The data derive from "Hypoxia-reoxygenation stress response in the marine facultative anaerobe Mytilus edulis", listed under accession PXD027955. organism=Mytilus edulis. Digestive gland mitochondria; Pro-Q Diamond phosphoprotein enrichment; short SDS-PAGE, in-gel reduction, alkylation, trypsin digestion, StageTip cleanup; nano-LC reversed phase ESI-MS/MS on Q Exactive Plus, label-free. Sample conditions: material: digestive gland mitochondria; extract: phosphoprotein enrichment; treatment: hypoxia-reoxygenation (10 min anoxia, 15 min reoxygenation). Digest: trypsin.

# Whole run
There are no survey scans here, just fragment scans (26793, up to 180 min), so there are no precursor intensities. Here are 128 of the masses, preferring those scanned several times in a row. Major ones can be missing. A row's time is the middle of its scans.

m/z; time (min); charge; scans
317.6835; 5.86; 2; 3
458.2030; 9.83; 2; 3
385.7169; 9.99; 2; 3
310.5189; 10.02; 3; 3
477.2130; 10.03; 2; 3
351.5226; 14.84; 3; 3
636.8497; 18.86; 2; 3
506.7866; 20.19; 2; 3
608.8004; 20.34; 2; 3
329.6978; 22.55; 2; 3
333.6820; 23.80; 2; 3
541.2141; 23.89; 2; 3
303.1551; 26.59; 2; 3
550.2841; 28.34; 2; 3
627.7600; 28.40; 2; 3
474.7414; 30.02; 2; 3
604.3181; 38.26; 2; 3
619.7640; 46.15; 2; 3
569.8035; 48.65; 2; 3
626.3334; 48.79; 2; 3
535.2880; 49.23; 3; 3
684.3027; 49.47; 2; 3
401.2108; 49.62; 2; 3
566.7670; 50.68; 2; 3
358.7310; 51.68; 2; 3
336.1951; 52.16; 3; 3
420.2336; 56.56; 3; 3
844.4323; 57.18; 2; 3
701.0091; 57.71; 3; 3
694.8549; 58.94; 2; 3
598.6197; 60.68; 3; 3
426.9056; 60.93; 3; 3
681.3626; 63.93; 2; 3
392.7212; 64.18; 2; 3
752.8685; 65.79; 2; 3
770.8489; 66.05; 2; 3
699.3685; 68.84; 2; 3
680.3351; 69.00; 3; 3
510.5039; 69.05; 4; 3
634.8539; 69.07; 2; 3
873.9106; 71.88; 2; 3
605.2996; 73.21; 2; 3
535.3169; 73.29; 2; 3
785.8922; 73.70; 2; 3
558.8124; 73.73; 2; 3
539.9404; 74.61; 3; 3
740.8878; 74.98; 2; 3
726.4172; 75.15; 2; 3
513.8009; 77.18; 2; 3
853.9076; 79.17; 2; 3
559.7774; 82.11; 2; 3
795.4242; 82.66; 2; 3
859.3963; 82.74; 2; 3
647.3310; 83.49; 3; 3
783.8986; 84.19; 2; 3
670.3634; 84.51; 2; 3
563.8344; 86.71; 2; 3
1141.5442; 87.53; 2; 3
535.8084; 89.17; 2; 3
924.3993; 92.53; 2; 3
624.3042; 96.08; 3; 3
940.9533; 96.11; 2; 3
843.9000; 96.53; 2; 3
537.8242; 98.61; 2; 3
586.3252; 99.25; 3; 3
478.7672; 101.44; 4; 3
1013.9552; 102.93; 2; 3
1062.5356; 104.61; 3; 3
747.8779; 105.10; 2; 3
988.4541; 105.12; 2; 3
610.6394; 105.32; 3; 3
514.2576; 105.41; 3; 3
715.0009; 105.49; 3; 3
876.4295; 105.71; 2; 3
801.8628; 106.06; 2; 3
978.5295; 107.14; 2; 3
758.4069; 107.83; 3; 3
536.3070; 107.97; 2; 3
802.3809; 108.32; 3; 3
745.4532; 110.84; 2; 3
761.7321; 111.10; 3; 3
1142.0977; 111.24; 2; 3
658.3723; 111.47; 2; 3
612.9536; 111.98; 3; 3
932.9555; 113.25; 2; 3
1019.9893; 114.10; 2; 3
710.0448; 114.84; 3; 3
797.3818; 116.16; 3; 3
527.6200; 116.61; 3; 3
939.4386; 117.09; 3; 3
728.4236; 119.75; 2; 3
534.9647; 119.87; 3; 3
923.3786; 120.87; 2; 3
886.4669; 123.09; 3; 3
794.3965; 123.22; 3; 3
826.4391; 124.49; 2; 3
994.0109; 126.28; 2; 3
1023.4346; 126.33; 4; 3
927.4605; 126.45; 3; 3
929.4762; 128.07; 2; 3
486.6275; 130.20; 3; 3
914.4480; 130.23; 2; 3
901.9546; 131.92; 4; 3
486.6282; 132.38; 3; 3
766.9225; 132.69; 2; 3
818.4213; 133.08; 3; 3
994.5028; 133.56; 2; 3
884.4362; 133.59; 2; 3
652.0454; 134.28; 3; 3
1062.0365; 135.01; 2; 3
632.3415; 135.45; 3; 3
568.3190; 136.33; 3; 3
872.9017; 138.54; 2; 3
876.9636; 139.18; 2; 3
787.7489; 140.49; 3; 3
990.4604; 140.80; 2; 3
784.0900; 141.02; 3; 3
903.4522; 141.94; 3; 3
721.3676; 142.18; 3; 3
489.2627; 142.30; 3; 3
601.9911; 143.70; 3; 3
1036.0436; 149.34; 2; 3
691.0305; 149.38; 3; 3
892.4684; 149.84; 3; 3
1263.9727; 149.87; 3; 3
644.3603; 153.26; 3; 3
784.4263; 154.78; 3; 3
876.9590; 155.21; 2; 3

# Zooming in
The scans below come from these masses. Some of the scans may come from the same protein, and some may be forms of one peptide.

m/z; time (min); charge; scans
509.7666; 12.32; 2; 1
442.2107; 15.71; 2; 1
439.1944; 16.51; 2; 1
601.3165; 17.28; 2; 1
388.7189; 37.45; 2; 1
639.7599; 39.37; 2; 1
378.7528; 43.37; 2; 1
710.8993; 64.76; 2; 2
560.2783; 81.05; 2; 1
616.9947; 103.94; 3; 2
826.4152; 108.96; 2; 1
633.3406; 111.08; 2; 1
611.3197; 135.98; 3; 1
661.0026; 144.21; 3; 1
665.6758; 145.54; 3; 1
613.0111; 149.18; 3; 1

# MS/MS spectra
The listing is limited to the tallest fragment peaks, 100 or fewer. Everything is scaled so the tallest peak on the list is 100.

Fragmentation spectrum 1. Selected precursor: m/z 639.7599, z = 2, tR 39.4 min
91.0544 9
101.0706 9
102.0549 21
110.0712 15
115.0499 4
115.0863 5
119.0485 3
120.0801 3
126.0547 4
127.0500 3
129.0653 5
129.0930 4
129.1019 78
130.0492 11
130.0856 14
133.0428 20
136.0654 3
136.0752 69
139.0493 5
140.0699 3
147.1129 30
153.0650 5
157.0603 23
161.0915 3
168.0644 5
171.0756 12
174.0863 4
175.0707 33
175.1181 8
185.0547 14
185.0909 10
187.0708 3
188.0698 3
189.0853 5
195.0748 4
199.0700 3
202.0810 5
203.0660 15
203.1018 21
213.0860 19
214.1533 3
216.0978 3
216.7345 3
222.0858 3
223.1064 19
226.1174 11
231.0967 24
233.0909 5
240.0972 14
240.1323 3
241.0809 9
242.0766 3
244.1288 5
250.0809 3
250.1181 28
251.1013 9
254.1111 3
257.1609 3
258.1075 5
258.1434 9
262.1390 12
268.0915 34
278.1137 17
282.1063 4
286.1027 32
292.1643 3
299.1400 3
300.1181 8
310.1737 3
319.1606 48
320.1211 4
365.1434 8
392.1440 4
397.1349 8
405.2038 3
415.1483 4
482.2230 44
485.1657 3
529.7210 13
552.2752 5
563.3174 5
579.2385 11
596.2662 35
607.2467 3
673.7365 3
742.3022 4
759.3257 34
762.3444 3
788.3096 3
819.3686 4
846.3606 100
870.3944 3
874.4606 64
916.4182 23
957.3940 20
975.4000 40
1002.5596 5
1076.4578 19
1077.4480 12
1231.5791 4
Top hit: DSTESYNYGDK - 99%
From: lysophospholipase (MEDL_19568, A0A8S3REG6)
Ion assignments:
mz,ion
147.11,y1
262.14,y2
319.16,y3
482.22,y4
596.27,y5
759.33,y6
846.36,y7
975.40,y8
1076.46,y9
203.07,b2
129.10,y1-H2O
130.09,y1-NH3
244.13,y2-H2O
579.24,y5-NH3
742.30,y6-NH3
957.39,y8-H2O
529.72,y9-H2O²⁺
185.05,b2-H2O
286.10,b3-H2O
415.15,b4-H2O
175.07,a2
161.09,ST-CO internal
171.08,ST-H2O internal
189.09,ST internal
203.10,TE-CO internal
213.09,TE-H2O internal
223.11,SY-CO internal
231.10,TE internal
233.09,SY-H2O internal
250.12,YN-CO internal
251.10,SY internal
278.11,YN internal
365.14,SYN internal
102.05,E immonium
136.08,Y immonium

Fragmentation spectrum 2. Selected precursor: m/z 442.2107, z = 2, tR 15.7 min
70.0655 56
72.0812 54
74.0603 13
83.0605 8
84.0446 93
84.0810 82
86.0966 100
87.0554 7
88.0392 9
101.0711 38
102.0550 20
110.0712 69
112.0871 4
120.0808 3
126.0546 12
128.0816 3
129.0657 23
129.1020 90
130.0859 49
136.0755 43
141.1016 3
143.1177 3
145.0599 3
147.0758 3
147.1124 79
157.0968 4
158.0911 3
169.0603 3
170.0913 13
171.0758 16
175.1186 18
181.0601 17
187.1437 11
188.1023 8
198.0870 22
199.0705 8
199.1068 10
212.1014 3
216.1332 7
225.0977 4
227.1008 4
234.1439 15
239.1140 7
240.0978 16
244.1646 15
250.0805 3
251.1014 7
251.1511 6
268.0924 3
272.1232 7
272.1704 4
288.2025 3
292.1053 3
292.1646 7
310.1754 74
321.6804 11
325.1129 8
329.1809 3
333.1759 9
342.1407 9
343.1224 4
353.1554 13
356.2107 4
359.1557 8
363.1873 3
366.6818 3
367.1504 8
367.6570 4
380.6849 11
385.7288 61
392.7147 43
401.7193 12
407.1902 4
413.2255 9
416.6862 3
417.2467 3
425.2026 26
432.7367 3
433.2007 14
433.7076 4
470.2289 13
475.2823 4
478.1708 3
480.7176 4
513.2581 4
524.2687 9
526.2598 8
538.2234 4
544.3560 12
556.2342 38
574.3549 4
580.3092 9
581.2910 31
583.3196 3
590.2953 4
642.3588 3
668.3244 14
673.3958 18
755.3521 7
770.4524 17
Top hit: QSSGVDYK - 99%
From: RP-L24 (MEDL_34809, A0A8S3SKS2)
Ion assignments:
mz,ion
147.11,y1
310.18,y2
425.20,y3
524.27,y4
581.29,y5
668.32,y6
755.35,y7
129.10,y1-H2O
130.09,y1-NH3
292.16,y2-H2O
407.19,y3-H2O
198.09,b2-H2O
199.07,b2-NH3
342.14,b4-H2O
343.12,b4-NH3
556.23,b6-H2O
101.07,a1
188.10,a2
433.20,p-H2O²⁺
272.12,GVD internal
359.16,SGVD internal
72.08,V immonium
84.04,Q-NH3 immonium
84.08,K-NH3 immonium
88.04,D immonium
136.08,Y immonium

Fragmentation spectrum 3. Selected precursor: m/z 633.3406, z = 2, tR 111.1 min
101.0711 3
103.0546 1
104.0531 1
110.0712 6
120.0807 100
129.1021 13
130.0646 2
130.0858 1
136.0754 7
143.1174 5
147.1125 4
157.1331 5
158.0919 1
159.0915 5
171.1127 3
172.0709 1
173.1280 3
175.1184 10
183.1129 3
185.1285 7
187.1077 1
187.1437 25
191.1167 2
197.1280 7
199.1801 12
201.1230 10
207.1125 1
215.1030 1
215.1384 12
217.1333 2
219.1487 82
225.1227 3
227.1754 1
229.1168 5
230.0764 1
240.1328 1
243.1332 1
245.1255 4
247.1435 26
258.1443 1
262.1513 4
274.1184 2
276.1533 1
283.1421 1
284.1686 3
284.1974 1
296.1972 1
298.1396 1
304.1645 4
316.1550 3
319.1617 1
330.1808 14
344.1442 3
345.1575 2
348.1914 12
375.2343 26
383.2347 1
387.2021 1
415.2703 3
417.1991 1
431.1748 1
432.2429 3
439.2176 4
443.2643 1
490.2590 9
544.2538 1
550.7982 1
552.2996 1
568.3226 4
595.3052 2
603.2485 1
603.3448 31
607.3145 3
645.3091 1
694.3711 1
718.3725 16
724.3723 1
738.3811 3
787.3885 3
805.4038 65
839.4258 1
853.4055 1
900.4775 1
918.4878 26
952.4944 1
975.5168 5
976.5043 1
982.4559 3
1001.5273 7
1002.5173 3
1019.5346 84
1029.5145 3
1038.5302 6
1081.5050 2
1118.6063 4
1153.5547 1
Top hit: FVTLSDLDLSR - 99%
From: SAM domain-containing protein (MEDL_4681, A0A8S3PYR3)
Ion assignments:
mz,ion
175.12,y1
262.15,y2
375.23,y3
490.26,y4
603.34,y5
718.37,y6
805.40,y7
918.49,y8
1019.53,y9
1118.61,y10
247.14,b2
348.19,b3
158.09,y1-NH3
245.13,y2-NH3
787.39,y7-H2O
900.48,y8-H2O
1001.53,y9-H2O
1002.52,y9-NH3
550.80,y10-H2O²⁺
330.18,b3-H2O
443.26,b4-H2O
219.15,a2
173.13,VT-CO internal
183.11,VT-H2O internal
187.14,TL-CO internal
197.13,TL-H2O internal
201.12,VT internal
215.14,TL internal
229.12,DL internal
344.14,DLD internal
417.20,TLSD internal
431.17,SDLD internal
120.08,F immonium

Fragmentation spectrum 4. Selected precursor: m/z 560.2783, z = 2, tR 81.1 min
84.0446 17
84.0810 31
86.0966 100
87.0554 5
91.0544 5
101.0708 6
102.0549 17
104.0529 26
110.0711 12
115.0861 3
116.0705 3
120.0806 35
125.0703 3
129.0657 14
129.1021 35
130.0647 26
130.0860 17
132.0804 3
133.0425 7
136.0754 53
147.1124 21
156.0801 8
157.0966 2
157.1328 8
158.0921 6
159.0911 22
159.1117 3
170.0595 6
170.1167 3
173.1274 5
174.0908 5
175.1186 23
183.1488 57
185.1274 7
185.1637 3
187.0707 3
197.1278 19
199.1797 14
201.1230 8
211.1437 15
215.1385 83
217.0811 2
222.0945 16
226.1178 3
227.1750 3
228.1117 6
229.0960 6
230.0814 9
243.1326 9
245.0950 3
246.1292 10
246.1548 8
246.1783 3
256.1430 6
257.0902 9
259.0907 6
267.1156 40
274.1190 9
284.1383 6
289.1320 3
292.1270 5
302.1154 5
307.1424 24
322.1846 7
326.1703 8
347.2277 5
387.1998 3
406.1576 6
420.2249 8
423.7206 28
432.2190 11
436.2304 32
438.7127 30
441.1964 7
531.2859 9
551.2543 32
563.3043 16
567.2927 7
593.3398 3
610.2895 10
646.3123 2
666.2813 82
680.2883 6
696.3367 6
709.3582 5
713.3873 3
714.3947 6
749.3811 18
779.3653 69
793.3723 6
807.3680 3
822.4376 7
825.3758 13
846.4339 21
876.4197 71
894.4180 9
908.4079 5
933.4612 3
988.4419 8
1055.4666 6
Top hit: WSPWSETVK - 90%
From: lysophospholipase (MEDL_19568, A0A8S3REG6)
Ion assignments:
mz,ion
147.11,y1
246.18,y2
347.23,y3
563.30,y5
749.38,y6
846.43,y7
423.72,y7²⁺
933.46,y8
274.12,b2
129.10,y1-H2O
130.09,y1-NH3
84.04,E-H2O immonium
84.08,K-NH3 immonium
102.05,E immonium
159.09,W immonium
Likely also present: EIPLDDNFR/2 at m/z 559.78, with y1 175.12, b2 243.13, y2 322.18, y3 436.23, y4 551.25, y5 666.28, y6 779.37, y7 876.42

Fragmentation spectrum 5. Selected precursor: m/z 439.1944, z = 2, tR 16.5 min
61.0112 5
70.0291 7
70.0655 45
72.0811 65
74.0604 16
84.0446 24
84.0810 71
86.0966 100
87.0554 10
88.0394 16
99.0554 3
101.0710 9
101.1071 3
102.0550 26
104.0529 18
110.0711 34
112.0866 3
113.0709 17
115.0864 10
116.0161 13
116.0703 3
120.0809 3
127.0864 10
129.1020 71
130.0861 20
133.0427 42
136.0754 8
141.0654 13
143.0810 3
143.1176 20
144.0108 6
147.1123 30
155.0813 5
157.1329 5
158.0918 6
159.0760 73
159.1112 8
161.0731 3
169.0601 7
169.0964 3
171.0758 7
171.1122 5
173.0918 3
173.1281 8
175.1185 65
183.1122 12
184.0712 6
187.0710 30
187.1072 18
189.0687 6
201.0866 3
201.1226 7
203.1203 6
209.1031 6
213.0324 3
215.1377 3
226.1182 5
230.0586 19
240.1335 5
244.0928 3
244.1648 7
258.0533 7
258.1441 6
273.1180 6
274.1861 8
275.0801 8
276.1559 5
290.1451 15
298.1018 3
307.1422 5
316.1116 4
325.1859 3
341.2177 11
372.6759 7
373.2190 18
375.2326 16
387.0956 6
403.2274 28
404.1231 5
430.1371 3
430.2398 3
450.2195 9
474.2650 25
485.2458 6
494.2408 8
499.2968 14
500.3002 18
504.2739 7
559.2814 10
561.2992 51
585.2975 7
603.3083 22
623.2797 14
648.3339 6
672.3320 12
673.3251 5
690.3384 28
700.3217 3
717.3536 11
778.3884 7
Top hit: C(+57.02)NEALDR - 99%
From: Tubulin polymerization-promoting protein family member 3 (MEDL_2825, A0A8S3PTW7)
Ion assignments:
mz,ion
175.12,y1
290.15,y2
403.23,y3
474.27,y4
603.31,y5
717.35,y6
275.08,b2
404.12,b3
158.09,y1-NH3
273.12,y2-NH3
585.30,y5-H2O
700.32,y6-NH3
258.05,b2-NH3
387.10,b3-NH3
133.04,a1
84.04,E-H2O immonium
86.10,L/I immonium
87.06,N immonium
88.04,D immonium
102.06,E immonium
112.09,R-NH3 immonium

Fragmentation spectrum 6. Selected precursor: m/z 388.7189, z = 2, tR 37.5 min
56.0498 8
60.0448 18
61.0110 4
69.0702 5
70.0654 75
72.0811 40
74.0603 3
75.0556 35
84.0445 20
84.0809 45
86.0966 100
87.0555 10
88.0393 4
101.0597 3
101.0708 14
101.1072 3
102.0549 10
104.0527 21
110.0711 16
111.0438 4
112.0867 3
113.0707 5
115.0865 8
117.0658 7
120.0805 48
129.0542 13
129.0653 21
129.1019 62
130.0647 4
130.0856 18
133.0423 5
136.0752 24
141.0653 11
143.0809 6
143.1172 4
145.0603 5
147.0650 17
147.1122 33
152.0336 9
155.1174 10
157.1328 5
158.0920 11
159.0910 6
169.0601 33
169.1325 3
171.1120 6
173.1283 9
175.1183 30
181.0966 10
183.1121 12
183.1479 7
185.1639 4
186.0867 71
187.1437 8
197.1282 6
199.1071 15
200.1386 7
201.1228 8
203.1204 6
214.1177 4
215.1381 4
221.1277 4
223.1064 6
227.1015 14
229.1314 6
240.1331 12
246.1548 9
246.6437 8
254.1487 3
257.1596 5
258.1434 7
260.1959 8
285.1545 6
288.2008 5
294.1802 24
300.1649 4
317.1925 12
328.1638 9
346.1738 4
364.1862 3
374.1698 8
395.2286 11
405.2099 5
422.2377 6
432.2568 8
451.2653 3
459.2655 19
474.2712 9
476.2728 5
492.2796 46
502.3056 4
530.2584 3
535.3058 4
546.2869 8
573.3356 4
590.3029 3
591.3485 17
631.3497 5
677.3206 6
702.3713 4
Top hit: GQVPTFK - 99%
From: GST (MEDL_44866, A0A8S3TKR0)
Ion assignments:
mz,ion
147.11,y1
294.18,y2
395.23,y3
492.28,y4
246.64,y4²⁺
591.35,y5
186.09,b2
285.15,b3
129.10,y1-H2O
130.09,y1-NH3
474.27,y4-H2O
573.34,y5-H2O
169.06,b2-NH3
158.09,a2
257.16,a3
328.16,PTF-H2O internal
346.17,PTF internal
70.07,P immonium
72.08,V immonium
74.06,T immonium
84.04,Q-NH3 immonium
84.08,K-NH3 immonium
101.07,Q immonium
101.11,K immonium
120.08,F immonium

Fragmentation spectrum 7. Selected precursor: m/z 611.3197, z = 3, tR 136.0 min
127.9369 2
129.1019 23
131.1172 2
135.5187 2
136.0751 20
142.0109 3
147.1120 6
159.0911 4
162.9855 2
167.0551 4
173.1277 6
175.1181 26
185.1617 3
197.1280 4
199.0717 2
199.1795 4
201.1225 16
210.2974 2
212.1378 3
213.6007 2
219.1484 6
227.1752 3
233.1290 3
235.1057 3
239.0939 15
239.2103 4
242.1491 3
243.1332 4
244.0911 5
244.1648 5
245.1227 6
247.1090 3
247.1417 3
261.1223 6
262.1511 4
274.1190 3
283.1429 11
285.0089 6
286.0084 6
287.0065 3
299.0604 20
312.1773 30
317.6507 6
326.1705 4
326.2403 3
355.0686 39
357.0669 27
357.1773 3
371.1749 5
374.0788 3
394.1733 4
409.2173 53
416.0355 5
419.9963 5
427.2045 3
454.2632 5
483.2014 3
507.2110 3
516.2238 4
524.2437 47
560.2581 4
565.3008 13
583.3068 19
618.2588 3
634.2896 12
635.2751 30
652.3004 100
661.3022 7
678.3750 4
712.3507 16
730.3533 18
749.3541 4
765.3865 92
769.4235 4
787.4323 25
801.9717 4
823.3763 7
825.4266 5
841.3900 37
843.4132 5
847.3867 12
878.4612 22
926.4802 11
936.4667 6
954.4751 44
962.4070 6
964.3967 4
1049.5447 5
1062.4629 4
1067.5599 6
Top hit: (-17.03)-QLTKEEELLLQDFSR - 99%
From: Translocon-associated protein subunit gamma (MEDL_4920, A0A8S3Q549)
Ion assignments:
mz,ion
175.12,y1
262.15,y2
409.22,y3
524.24,y4
652.30,y5
765.39,y6
878.46,y7
326.17,b3
454.26,b4
583.31,b5
712.35,b6
841.39,b7
954.48,b8
1067.56,b9
245.12,y2-NH3
634.29,y5-H2O
635.28,y5-NH3
317.65,y5-H2O²⁺
565.30,b5-H2O
823.38,b7-H2O
936.47,b8-H2O
1049.54,b9-H2O
197.13,a2
926.48,a8
199.18,LL-CO internal
227.18,LL internal
235.11,FS internal
242.15,LQ internal
243.13,EL internal
244.09,QD internal
357.18,LQD internal

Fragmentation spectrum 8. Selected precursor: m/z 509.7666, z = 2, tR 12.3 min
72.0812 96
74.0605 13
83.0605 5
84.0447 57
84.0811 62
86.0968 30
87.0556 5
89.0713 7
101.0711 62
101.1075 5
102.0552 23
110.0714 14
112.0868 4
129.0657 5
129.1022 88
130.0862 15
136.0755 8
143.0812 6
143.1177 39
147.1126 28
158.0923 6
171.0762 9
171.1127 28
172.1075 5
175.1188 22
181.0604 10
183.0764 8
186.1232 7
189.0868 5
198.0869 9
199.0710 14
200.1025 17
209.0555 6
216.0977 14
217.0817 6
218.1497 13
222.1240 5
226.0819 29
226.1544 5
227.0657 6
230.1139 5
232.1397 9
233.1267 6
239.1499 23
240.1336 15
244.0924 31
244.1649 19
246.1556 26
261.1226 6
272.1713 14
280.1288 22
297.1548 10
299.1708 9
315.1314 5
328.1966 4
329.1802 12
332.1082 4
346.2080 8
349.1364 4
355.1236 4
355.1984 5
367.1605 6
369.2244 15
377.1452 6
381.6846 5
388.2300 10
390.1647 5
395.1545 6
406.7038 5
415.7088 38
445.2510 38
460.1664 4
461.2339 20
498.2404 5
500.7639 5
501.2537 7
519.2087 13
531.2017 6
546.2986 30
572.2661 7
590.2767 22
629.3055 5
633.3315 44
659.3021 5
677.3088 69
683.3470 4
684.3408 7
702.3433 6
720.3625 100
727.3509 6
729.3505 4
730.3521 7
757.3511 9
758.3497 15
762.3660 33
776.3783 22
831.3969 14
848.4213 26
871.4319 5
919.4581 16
Top hit: VAQSSTGGVGR - 99%
From: Tubulin polymerization-promoting protein family member 3 (MEDL_2825, A0A8S3PTW7)
Ion assignments:
mz,ion
175.12,y1
232.14,y2
388.23,y4
445.25,y5
546.30,y6
633.33,y7
720.36,y8
848.42,y9
919.46,y10
171.11,b2
299.17,b3
158.09,y1-NH3
831.40,y9-NH3
415.71,y9-H2O²⁺
143.12,a2
500.76,p-H2O²⁺
501.25,p-NH3²⁺
198.09,TGG-H2O internal
216.10,TGG internal
72.08,V immonium
74.06,T immonium
84.04,Q-NH3 immonium
101.07,Q immonium
112.09,R-NH3 immonium

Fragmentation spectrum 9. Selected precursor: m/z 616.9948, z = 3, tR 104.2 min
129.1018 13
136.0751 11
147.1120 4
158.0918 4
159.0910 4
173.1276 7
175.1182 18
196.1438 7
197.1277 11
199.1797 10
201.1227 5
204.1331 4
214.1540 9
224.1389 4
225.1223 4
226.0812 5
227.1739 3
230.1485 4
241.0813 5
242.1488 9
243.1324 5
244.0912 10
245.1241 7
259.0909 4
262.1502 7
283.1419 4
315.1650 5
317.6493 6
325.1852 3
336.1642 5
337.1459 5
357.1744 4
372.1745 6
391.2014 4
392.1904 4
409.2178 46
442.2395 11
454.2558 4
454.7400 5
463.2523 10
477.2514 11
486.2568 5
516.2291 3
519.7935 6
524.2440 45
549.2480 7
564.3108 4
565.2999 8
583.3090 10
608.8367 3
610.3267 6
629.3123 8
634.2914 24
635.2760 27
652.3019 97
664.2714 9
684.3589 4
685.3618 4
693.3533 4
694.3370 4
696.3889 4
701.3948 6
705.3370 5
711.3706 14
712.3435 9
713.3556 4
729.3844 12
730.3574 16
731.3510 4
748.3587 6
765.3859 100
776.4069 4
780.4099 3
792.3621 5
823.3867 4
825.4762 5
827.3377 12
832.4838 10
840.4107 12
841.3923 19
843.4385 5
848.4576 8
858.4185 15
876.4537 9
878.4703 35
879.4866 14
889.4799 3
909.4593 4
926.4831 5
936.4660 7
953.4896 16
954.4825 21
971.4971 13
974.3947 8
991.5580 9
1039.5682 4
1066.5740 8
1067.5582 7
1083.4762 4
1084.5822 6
Relative to scan 7, the neutral mass is about 17.03 Da heavier. Recurring here: that scan's y1, y2, y3, y4, y5, y6 and y7. Moved by the same mass: scan 7's b7 to 858.42, b8 to 971.50, b9 to 1084.58.
Top hit: QLTKEEELLLQDFSR - 99%
From: Translocon-associated protein subunit gamma (MEDL_4920, A0A8S3Q549)
Ion assignments:
mz,ion
175.12,y1
262.15,y2
409.22,y3
524.24,y4
652.30,y5
765.39,y6
878.47,y7
991.56,y8
242.15,b2
858.42,b7
971.50,b8
486.26,b8²⁺
1084.58,b9
158.09,y1-NH3
245.12,y2-NH3
392.19,y3-NH3
634.29,y5-H2O
635.28,y5-NH3
317.65,y5-H2O²⁺
748.36,y6-NH3
224.14,b2-H2O
225.12,b2-NH3
325.19,b3-H2O
583.31,b5-NH3
711.37,b6-H2O
712.34,b6-NH3
840.41,b7-H2O
841.39,b7-NH3
953.49,b8-H2O
954.48,b8-NH3
477.25,b8-H2O²⁺
1066.57,b9-H2O
1067.56,b9-NH3
214.15,a2
199.18,LL-CO internal
227.17,LL internal
230.15,TK internal
241.08,EE-H2O internal
243.13,EL internal
244.09,QD internal
259.09,EE internal
357.17,LQD internal
372.17,EEL internal
516.23,KEEE internal

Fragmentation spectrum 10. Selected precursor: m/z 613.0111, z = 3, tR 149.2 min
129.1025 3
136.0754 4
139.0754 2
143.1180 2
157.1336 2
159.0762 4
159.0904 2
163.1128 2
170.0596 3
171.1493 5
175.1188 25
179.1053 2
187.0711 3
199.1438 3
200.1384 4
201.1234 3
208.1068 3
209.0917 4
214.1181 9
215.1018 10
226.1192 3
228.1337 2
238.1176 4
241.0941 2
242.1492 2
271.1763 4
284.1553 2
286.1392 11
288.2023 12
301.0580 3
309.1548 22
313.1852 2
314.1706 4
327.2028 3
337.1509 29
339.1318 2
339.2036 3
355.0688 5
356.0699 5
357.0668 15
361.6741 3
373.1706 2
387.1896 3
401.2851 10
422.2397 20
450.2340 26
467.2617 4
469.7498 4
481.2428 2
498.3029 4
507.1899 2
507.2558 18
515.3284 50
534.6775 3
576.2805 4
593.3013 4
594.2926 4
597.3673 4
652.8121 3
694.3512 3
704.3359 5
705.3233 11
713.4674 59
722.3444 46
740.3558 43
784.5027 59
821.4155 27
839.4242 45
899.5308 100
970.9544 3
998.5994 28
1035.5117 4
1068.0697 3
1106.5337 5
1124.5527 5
Top hit: QPGAIGSEVVDAVVNLIR - 99%
From: Uncharacterized protein (MEDL_49278, A0A8S3TZU4)
Ion assignments:
mz,ion
175.12,y1
288.20,y2
401.29,y3
515.33,y4
713.47,y6
784.50,y7
899.53,y8
998.60,y9
226.12,b2
467.26,b5
740.36,b8
839.42,b9
1124.55,b12
271.18,y2-NH3
498.30,y4-NH3
597.37,y5-NH3
208.11,b2-H2O
209.09,b2-NH3
337.15,b4-NH3
450.23,b5-NH3
507.26,b6-NH3
593.30,b7-H2O
594.29,b7-NH3
722.34,b8-H2O
821.42,b9-H2O
1035.51,b11-H2O
159.08,DA-CO internal
171.15,VV-CO internal
187.07,DA internal
199.14,VV internal
200.14,NL-CO internal
214.12,VN internal
215.10,VD internal
228.13,NL internal
242.15,GAI internal
286.14,VDA internal
313.19,VVN internal
314.17,VVD internal
327.20,VNL internal
339.20,PGAI internal
373.17,GSEV internal
387.19,IGSE internal

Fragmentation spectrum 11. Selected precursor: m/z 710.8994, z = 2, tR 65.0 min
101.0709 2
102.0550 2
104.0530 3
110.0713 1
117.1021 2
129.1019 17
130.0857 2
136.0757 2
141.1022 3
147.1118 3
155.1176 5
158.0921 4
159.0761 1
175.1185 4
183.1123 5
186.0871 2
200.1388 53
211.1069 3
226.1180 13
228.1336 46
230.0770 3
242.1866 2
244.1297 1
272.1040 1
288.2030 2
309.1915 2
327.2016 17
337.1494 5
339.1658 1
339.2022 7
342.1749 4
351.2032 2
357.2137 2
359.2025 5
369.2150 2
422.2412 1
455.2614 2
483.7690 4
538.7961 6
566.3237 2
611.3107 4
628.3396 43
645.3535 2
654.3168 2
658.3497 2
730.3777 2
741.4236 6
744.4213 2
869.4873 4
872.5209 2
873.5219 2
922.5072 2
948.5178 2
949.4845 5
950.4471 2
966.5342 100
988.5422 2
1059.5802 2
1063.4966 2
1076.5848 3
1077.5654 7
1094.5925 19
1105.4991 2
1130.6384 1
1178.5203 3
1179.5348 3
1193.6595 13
Top hit: NIVQPQIPATPSR - 99%
From: SAM domain-containing protein (MEDL_4681, A0A8S3PYR3)
Ion assignments:
mz,ion
175.12,y1
359.20,y3
628.34,y6
741.42,y7
869.49,y8
966.53,y9
483.77,y9²⁺
1094.59,y10
1193.66,y11
228.13,b2
327.20,b3
455.26,b4
158.09,y1-NH3
342.17,y3-NH3
611.31,y6-NH3
948.52,y9-H2O
1076.58,y10-H2O
1077.57,y10-NH3
538.80,y10-H2O²⁺
211.11,b2-NH3
309.19,b3-H2O
200.14,a2
226.12,QP internal
339.20,PQI internal
101.07,Q immonium

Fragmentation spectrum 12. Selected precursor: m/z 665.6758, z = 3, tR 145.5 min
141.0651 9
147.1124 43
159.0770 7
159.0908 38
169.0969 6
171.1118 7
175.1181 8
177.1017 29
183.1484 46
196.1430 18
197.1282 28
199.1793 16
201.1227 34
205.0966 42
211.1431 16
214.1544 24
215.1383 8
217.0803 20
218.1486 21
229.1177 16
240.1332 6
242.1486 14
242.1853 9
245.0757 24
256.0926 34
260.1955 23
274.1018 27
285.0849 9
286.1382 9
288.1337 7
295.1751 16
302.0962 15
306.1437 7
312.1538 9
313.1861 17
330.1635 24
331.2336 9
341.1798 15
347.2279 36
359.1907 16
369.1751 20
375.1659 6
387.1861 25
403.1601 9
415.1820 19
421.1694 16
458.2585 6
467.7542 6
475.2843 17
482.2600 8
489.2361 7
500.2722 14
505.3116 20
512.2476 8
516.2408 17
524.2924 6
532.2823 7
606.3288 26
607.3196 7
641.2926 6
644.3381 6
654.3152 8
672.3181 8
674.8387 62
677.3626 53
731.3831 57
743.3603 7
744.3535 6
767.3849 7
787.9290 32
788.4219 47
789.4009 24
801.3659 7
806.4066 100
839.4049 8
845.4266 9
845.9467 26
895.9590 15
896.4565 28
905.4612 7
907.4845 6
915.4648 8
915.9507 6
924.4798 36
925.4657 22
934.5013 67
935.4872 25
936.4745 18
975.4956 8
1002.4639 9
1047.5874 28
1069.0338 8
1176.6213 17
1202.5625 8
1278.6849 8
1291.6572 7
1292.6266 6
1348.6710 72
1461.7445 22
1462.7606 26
Top hit: unknown

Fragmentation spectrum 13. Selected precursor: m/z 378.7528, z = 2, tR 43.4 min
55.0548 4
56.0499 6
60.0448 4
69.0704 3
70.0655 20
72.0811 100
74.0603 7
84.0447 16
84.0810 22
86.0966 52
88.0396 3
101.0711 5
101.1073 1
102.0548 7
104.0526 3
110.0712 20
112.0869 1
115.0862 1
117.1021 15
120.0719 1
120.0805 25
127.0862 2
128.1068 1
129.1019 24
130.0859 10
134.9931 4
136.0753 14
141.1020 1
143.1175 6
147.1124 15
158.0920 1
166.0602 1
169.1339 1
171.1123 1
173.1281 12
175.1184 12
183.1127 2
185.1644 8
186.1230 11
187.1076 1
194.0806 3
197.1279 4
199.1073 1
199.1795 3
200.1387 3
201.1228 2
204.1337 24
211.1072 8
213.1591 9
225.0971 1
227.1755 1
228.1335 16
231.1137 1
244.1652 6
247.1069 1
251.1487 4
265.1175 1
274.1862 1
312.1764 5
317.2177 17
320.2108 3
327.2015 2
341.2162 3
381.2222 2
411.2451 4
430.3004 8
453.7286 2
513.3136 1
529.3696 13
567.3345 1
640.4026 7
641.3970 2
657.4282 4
Top hit: VQVLIGK - 99%
From: RP-L24 (MEDL_34809, A0A8S3SKS2)
Ion assignments:
mz,ion
147.11,y1
204.13,y2
317.22,y3
430.30,y4
529.37,y5
657.43,y6
228.13,b2
327.20,b3
129.10,y1-H2O
130.09,y1-NH3
186.12,y2-H2O
187.11,y2-NH3
640.40,y6-NH3
211.11,b2-NH3
200.14,a2
143.12,IG-CO internal
171.11,IG internal
185.16,VL-CO internal
199.18,LI-CO internal
213.16,VL internal
227.18,LI internal
341.22,QVL internal
72.08,V immonium
84.04,Q-NH3 immonium
84.08,K-NH3 immonium
86.10,L/I immonium
101.07,Q immonium
101.11,K immonium

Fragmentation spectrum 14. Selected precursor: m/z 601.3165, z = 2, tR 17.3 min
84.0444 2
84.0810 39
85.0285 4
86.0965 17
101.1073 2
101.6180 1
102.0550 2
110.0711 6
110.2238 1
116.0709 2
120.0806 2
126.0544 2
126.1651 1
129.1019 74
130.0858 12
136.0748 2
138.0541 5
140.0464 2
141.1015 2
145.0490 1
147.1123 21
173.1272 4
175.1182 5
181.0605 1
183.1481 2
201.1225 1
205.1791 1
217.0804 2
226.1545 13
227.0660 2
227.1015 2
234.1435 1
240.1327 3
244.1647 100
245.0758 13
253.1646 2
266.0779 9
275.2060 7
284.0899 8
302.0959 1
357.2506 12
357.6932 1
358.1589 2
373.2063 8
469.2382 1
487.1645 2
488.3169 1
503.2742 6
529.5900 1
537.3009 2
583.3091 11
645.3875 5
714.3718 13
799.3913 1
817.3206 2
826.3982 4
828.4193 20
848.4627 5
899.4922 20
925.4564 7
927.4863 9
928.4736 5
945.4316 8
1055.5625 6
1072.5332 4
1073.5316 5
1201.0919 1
Top hit: no reliable match

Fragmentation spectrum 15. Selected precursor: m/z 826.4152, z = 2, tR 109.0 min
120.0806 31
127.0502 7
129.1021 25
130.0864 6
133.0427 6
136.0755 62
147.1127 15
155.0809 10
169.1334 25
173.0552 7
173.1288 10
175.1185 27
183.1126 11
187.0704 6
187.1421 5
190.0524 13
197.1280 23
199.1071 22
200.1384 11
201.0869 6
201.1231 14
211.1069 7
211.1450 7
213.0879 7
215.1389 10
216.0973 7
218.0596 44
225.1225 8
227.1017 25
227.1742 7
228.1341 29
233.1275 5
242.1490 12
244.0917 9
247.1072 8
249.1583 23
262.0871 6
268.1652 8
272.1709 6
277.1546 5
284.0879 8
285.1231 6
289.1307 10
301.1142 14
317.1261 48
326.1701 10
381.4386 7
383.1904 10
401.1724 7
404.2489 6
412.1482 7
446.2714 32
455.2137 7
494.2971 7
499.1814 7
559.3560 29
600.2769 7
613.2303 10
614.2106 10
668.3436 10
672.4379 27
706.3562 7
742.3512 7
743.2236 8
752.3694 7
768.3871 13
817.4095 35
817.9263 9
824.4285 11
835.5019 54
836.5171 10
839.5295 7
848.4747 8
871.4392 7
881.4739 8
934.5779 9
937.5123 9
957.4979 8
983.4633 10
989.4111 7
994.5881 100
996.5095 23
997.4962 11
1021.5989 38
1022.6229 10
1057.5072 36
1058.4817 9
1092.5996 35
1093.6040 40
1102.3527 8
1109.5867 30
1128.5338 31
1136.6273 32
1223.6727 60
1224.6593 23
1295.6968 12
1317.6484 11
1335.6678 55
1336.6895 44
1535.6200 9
Top hit: QGDQSDSVYIILTGR - 99%
From: lysophospholipase (MEDL_19568, A0A8S3REG6)
Ion assignments:
mz,ion
175.12,y1
446.27,y4
559.36,y5
672.44,y6
835.50,y7
934.58,y8
1021.60,y9
1136.63,y10
1223.67,y11
301.11,b3
284.09,b3-NH3
412.15,b4-NH3
499.18,b5-NH3
614.21,b6-NH3
817.41,p-H2O²⁺
136.08,Y immonium

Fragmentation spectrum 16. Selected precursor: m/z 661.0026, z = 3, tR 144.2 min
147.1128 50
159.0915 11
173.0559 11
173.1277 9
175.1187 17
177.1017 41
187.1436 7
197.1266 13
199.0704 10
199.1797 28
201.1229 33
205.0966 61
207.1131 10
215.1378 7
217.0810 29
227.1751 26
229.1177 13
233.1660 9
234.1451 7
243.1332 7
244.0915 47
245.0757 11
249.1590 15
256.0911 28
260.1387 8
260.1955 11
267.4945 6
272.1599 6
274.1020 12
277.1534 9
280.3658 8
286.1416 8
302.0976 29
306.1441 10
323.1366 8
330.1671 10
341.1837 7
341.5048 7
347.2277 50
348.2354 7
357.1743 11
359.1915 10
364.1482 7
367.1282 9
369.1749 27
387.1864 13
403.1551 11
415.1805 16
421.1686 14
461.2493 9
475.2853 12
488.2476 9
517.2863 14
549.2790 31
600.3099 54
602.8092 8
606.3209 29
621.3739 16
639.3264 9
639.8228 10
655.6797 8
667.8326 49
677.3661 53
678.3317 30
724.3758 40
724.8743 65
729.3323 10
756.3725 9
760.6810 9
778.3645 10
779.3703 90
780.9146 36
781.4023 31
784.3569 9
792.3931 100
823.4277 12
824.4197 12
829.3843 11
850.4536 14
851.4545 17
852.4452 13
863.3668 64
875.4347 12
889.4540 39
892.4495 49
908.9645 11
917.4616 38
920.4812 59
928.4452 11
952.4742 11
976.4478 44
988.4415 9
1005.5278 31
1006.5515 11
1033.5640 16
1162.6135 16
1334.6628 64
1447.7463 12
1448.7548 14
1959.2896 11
Top hit: FGTDLLGDELKDAMQSLK - 99%
From: Tetraspanin (MEDL_50303, A0A8S3TW53)
Ion assignments:
mz,ion
147.11,y1
260.20,y2
347.23,y3
475.29,y4
606.32,y5
677.37,y6
792.39,y7
920.48,y8
1033.56,y9
517.29,y9²⁺
1162.61,y10
639.33,y11²⁺
1334.66,y12
667.83,y12²⁺
1447.75,y13
724.38,y13²⁺
780.91,y14²⁺
917.46,y17²⁺
205.10,b2
306.14,b3
421.17,b4
908.96,y17-NH3²⁺
403.16,b4-H2O
177.10,a2
256.09,GTD-H2O internal
274.10,GTD internal
302.10,GDE internal
330.17,TDL internal
387.19,GTDL internal
415.18,LGDE internal
639.82,y11²⁺ M+1
724.87,y13²⁺ M+1
1448.75,y13 M+1

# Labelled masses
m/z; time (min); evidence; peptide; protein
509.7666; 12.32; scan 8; VAQSSTGGVGR; Tubulin polymerization-promoting protein family member 3 (A0A8S3PTW7)
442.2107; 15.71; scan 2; QSSGVDYK; RP-L24 (A0A8S3SKS2)
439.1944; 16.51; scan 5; C(+57.02)NEALDR; Tubulin polymerization-promoting protein family member 3 (A0A8S3PTW7)
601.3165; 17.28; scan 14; no label; -
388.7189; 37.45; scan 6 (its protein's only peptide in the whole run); GQVPTFK; GST (A0A8S3TKR0) (rests on one peptide)
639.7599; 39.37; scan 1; DSTESYNYGDK; lysophospholipase (A0A8S3REG6)
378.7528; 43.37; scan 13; VQVLIGK; RP-L24 (A0A8S3SKS2)
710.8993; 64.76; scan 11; NIVQPQIPATPSR; SAM domain-containing protein (A0A8S3PYR3)
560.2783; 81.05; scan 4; WSPWSETVK; lysophospholipase (A0A8S3REG6)
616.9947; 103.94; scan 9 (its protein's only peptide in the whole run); QLTKEEELLLQDFSR; Translocon-associated protein subunit gamma (A0A8S3Q549) (rests on one peptide)
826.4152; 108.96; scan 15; QGDQSDSVYIILTGR; lysophospholipase (A0A8S3REG6)
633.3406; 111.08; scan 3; FVTLSDLDLSR; SAM domain-containing protein (A0A8S3PYR3)
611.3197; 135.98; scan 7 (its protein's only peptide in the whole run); (-17.03)-QLTKEEELLLQDFSR; Translocon-associated protein subunit gamma (A0A8S3Q549) (rests on one peptide)
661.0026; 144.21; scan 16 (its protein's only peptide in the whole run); FGTDLLGDELKDAMQSLK; Tetraspanin (A0A8S3TW53) (rests on one peptide)
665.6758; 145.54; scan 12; no label; -
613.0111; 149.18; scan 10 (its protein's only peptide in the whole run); QPGAIGSEVVDAVVNLIR; Uncharacterized protein (A0A8S3TZU4) (rests on one peptide)

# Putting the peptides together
- Scans 1, 4 and 15: 3 peptides of lysophospholipase (MEDL_19568, A0A8S3REG6). These scans cover residues 93-107, 542-552 and 563-571 of its 625 residues.
- Scans 2 and 13: 2 peptides of RP-L24 (MEDL_34809, A0A8S3SKS2). These scans cover residues 30-37 and 90-96 of its 247 residues.
- Scans 3 and 11: 2 peptides of SAM domain-containing protein (MEDL_4681, A0A8S3PYR3). These scans cover residues 45-55 and 84-96 of its 441 residues.
- Scans 5 and 8: 2 peptides of Tubulin polymerization-promoting protein family member 3 (MEDL_2825, A0A8S3PTW7). These scans cover residues 98-104 and 140-150 of its 199 residues.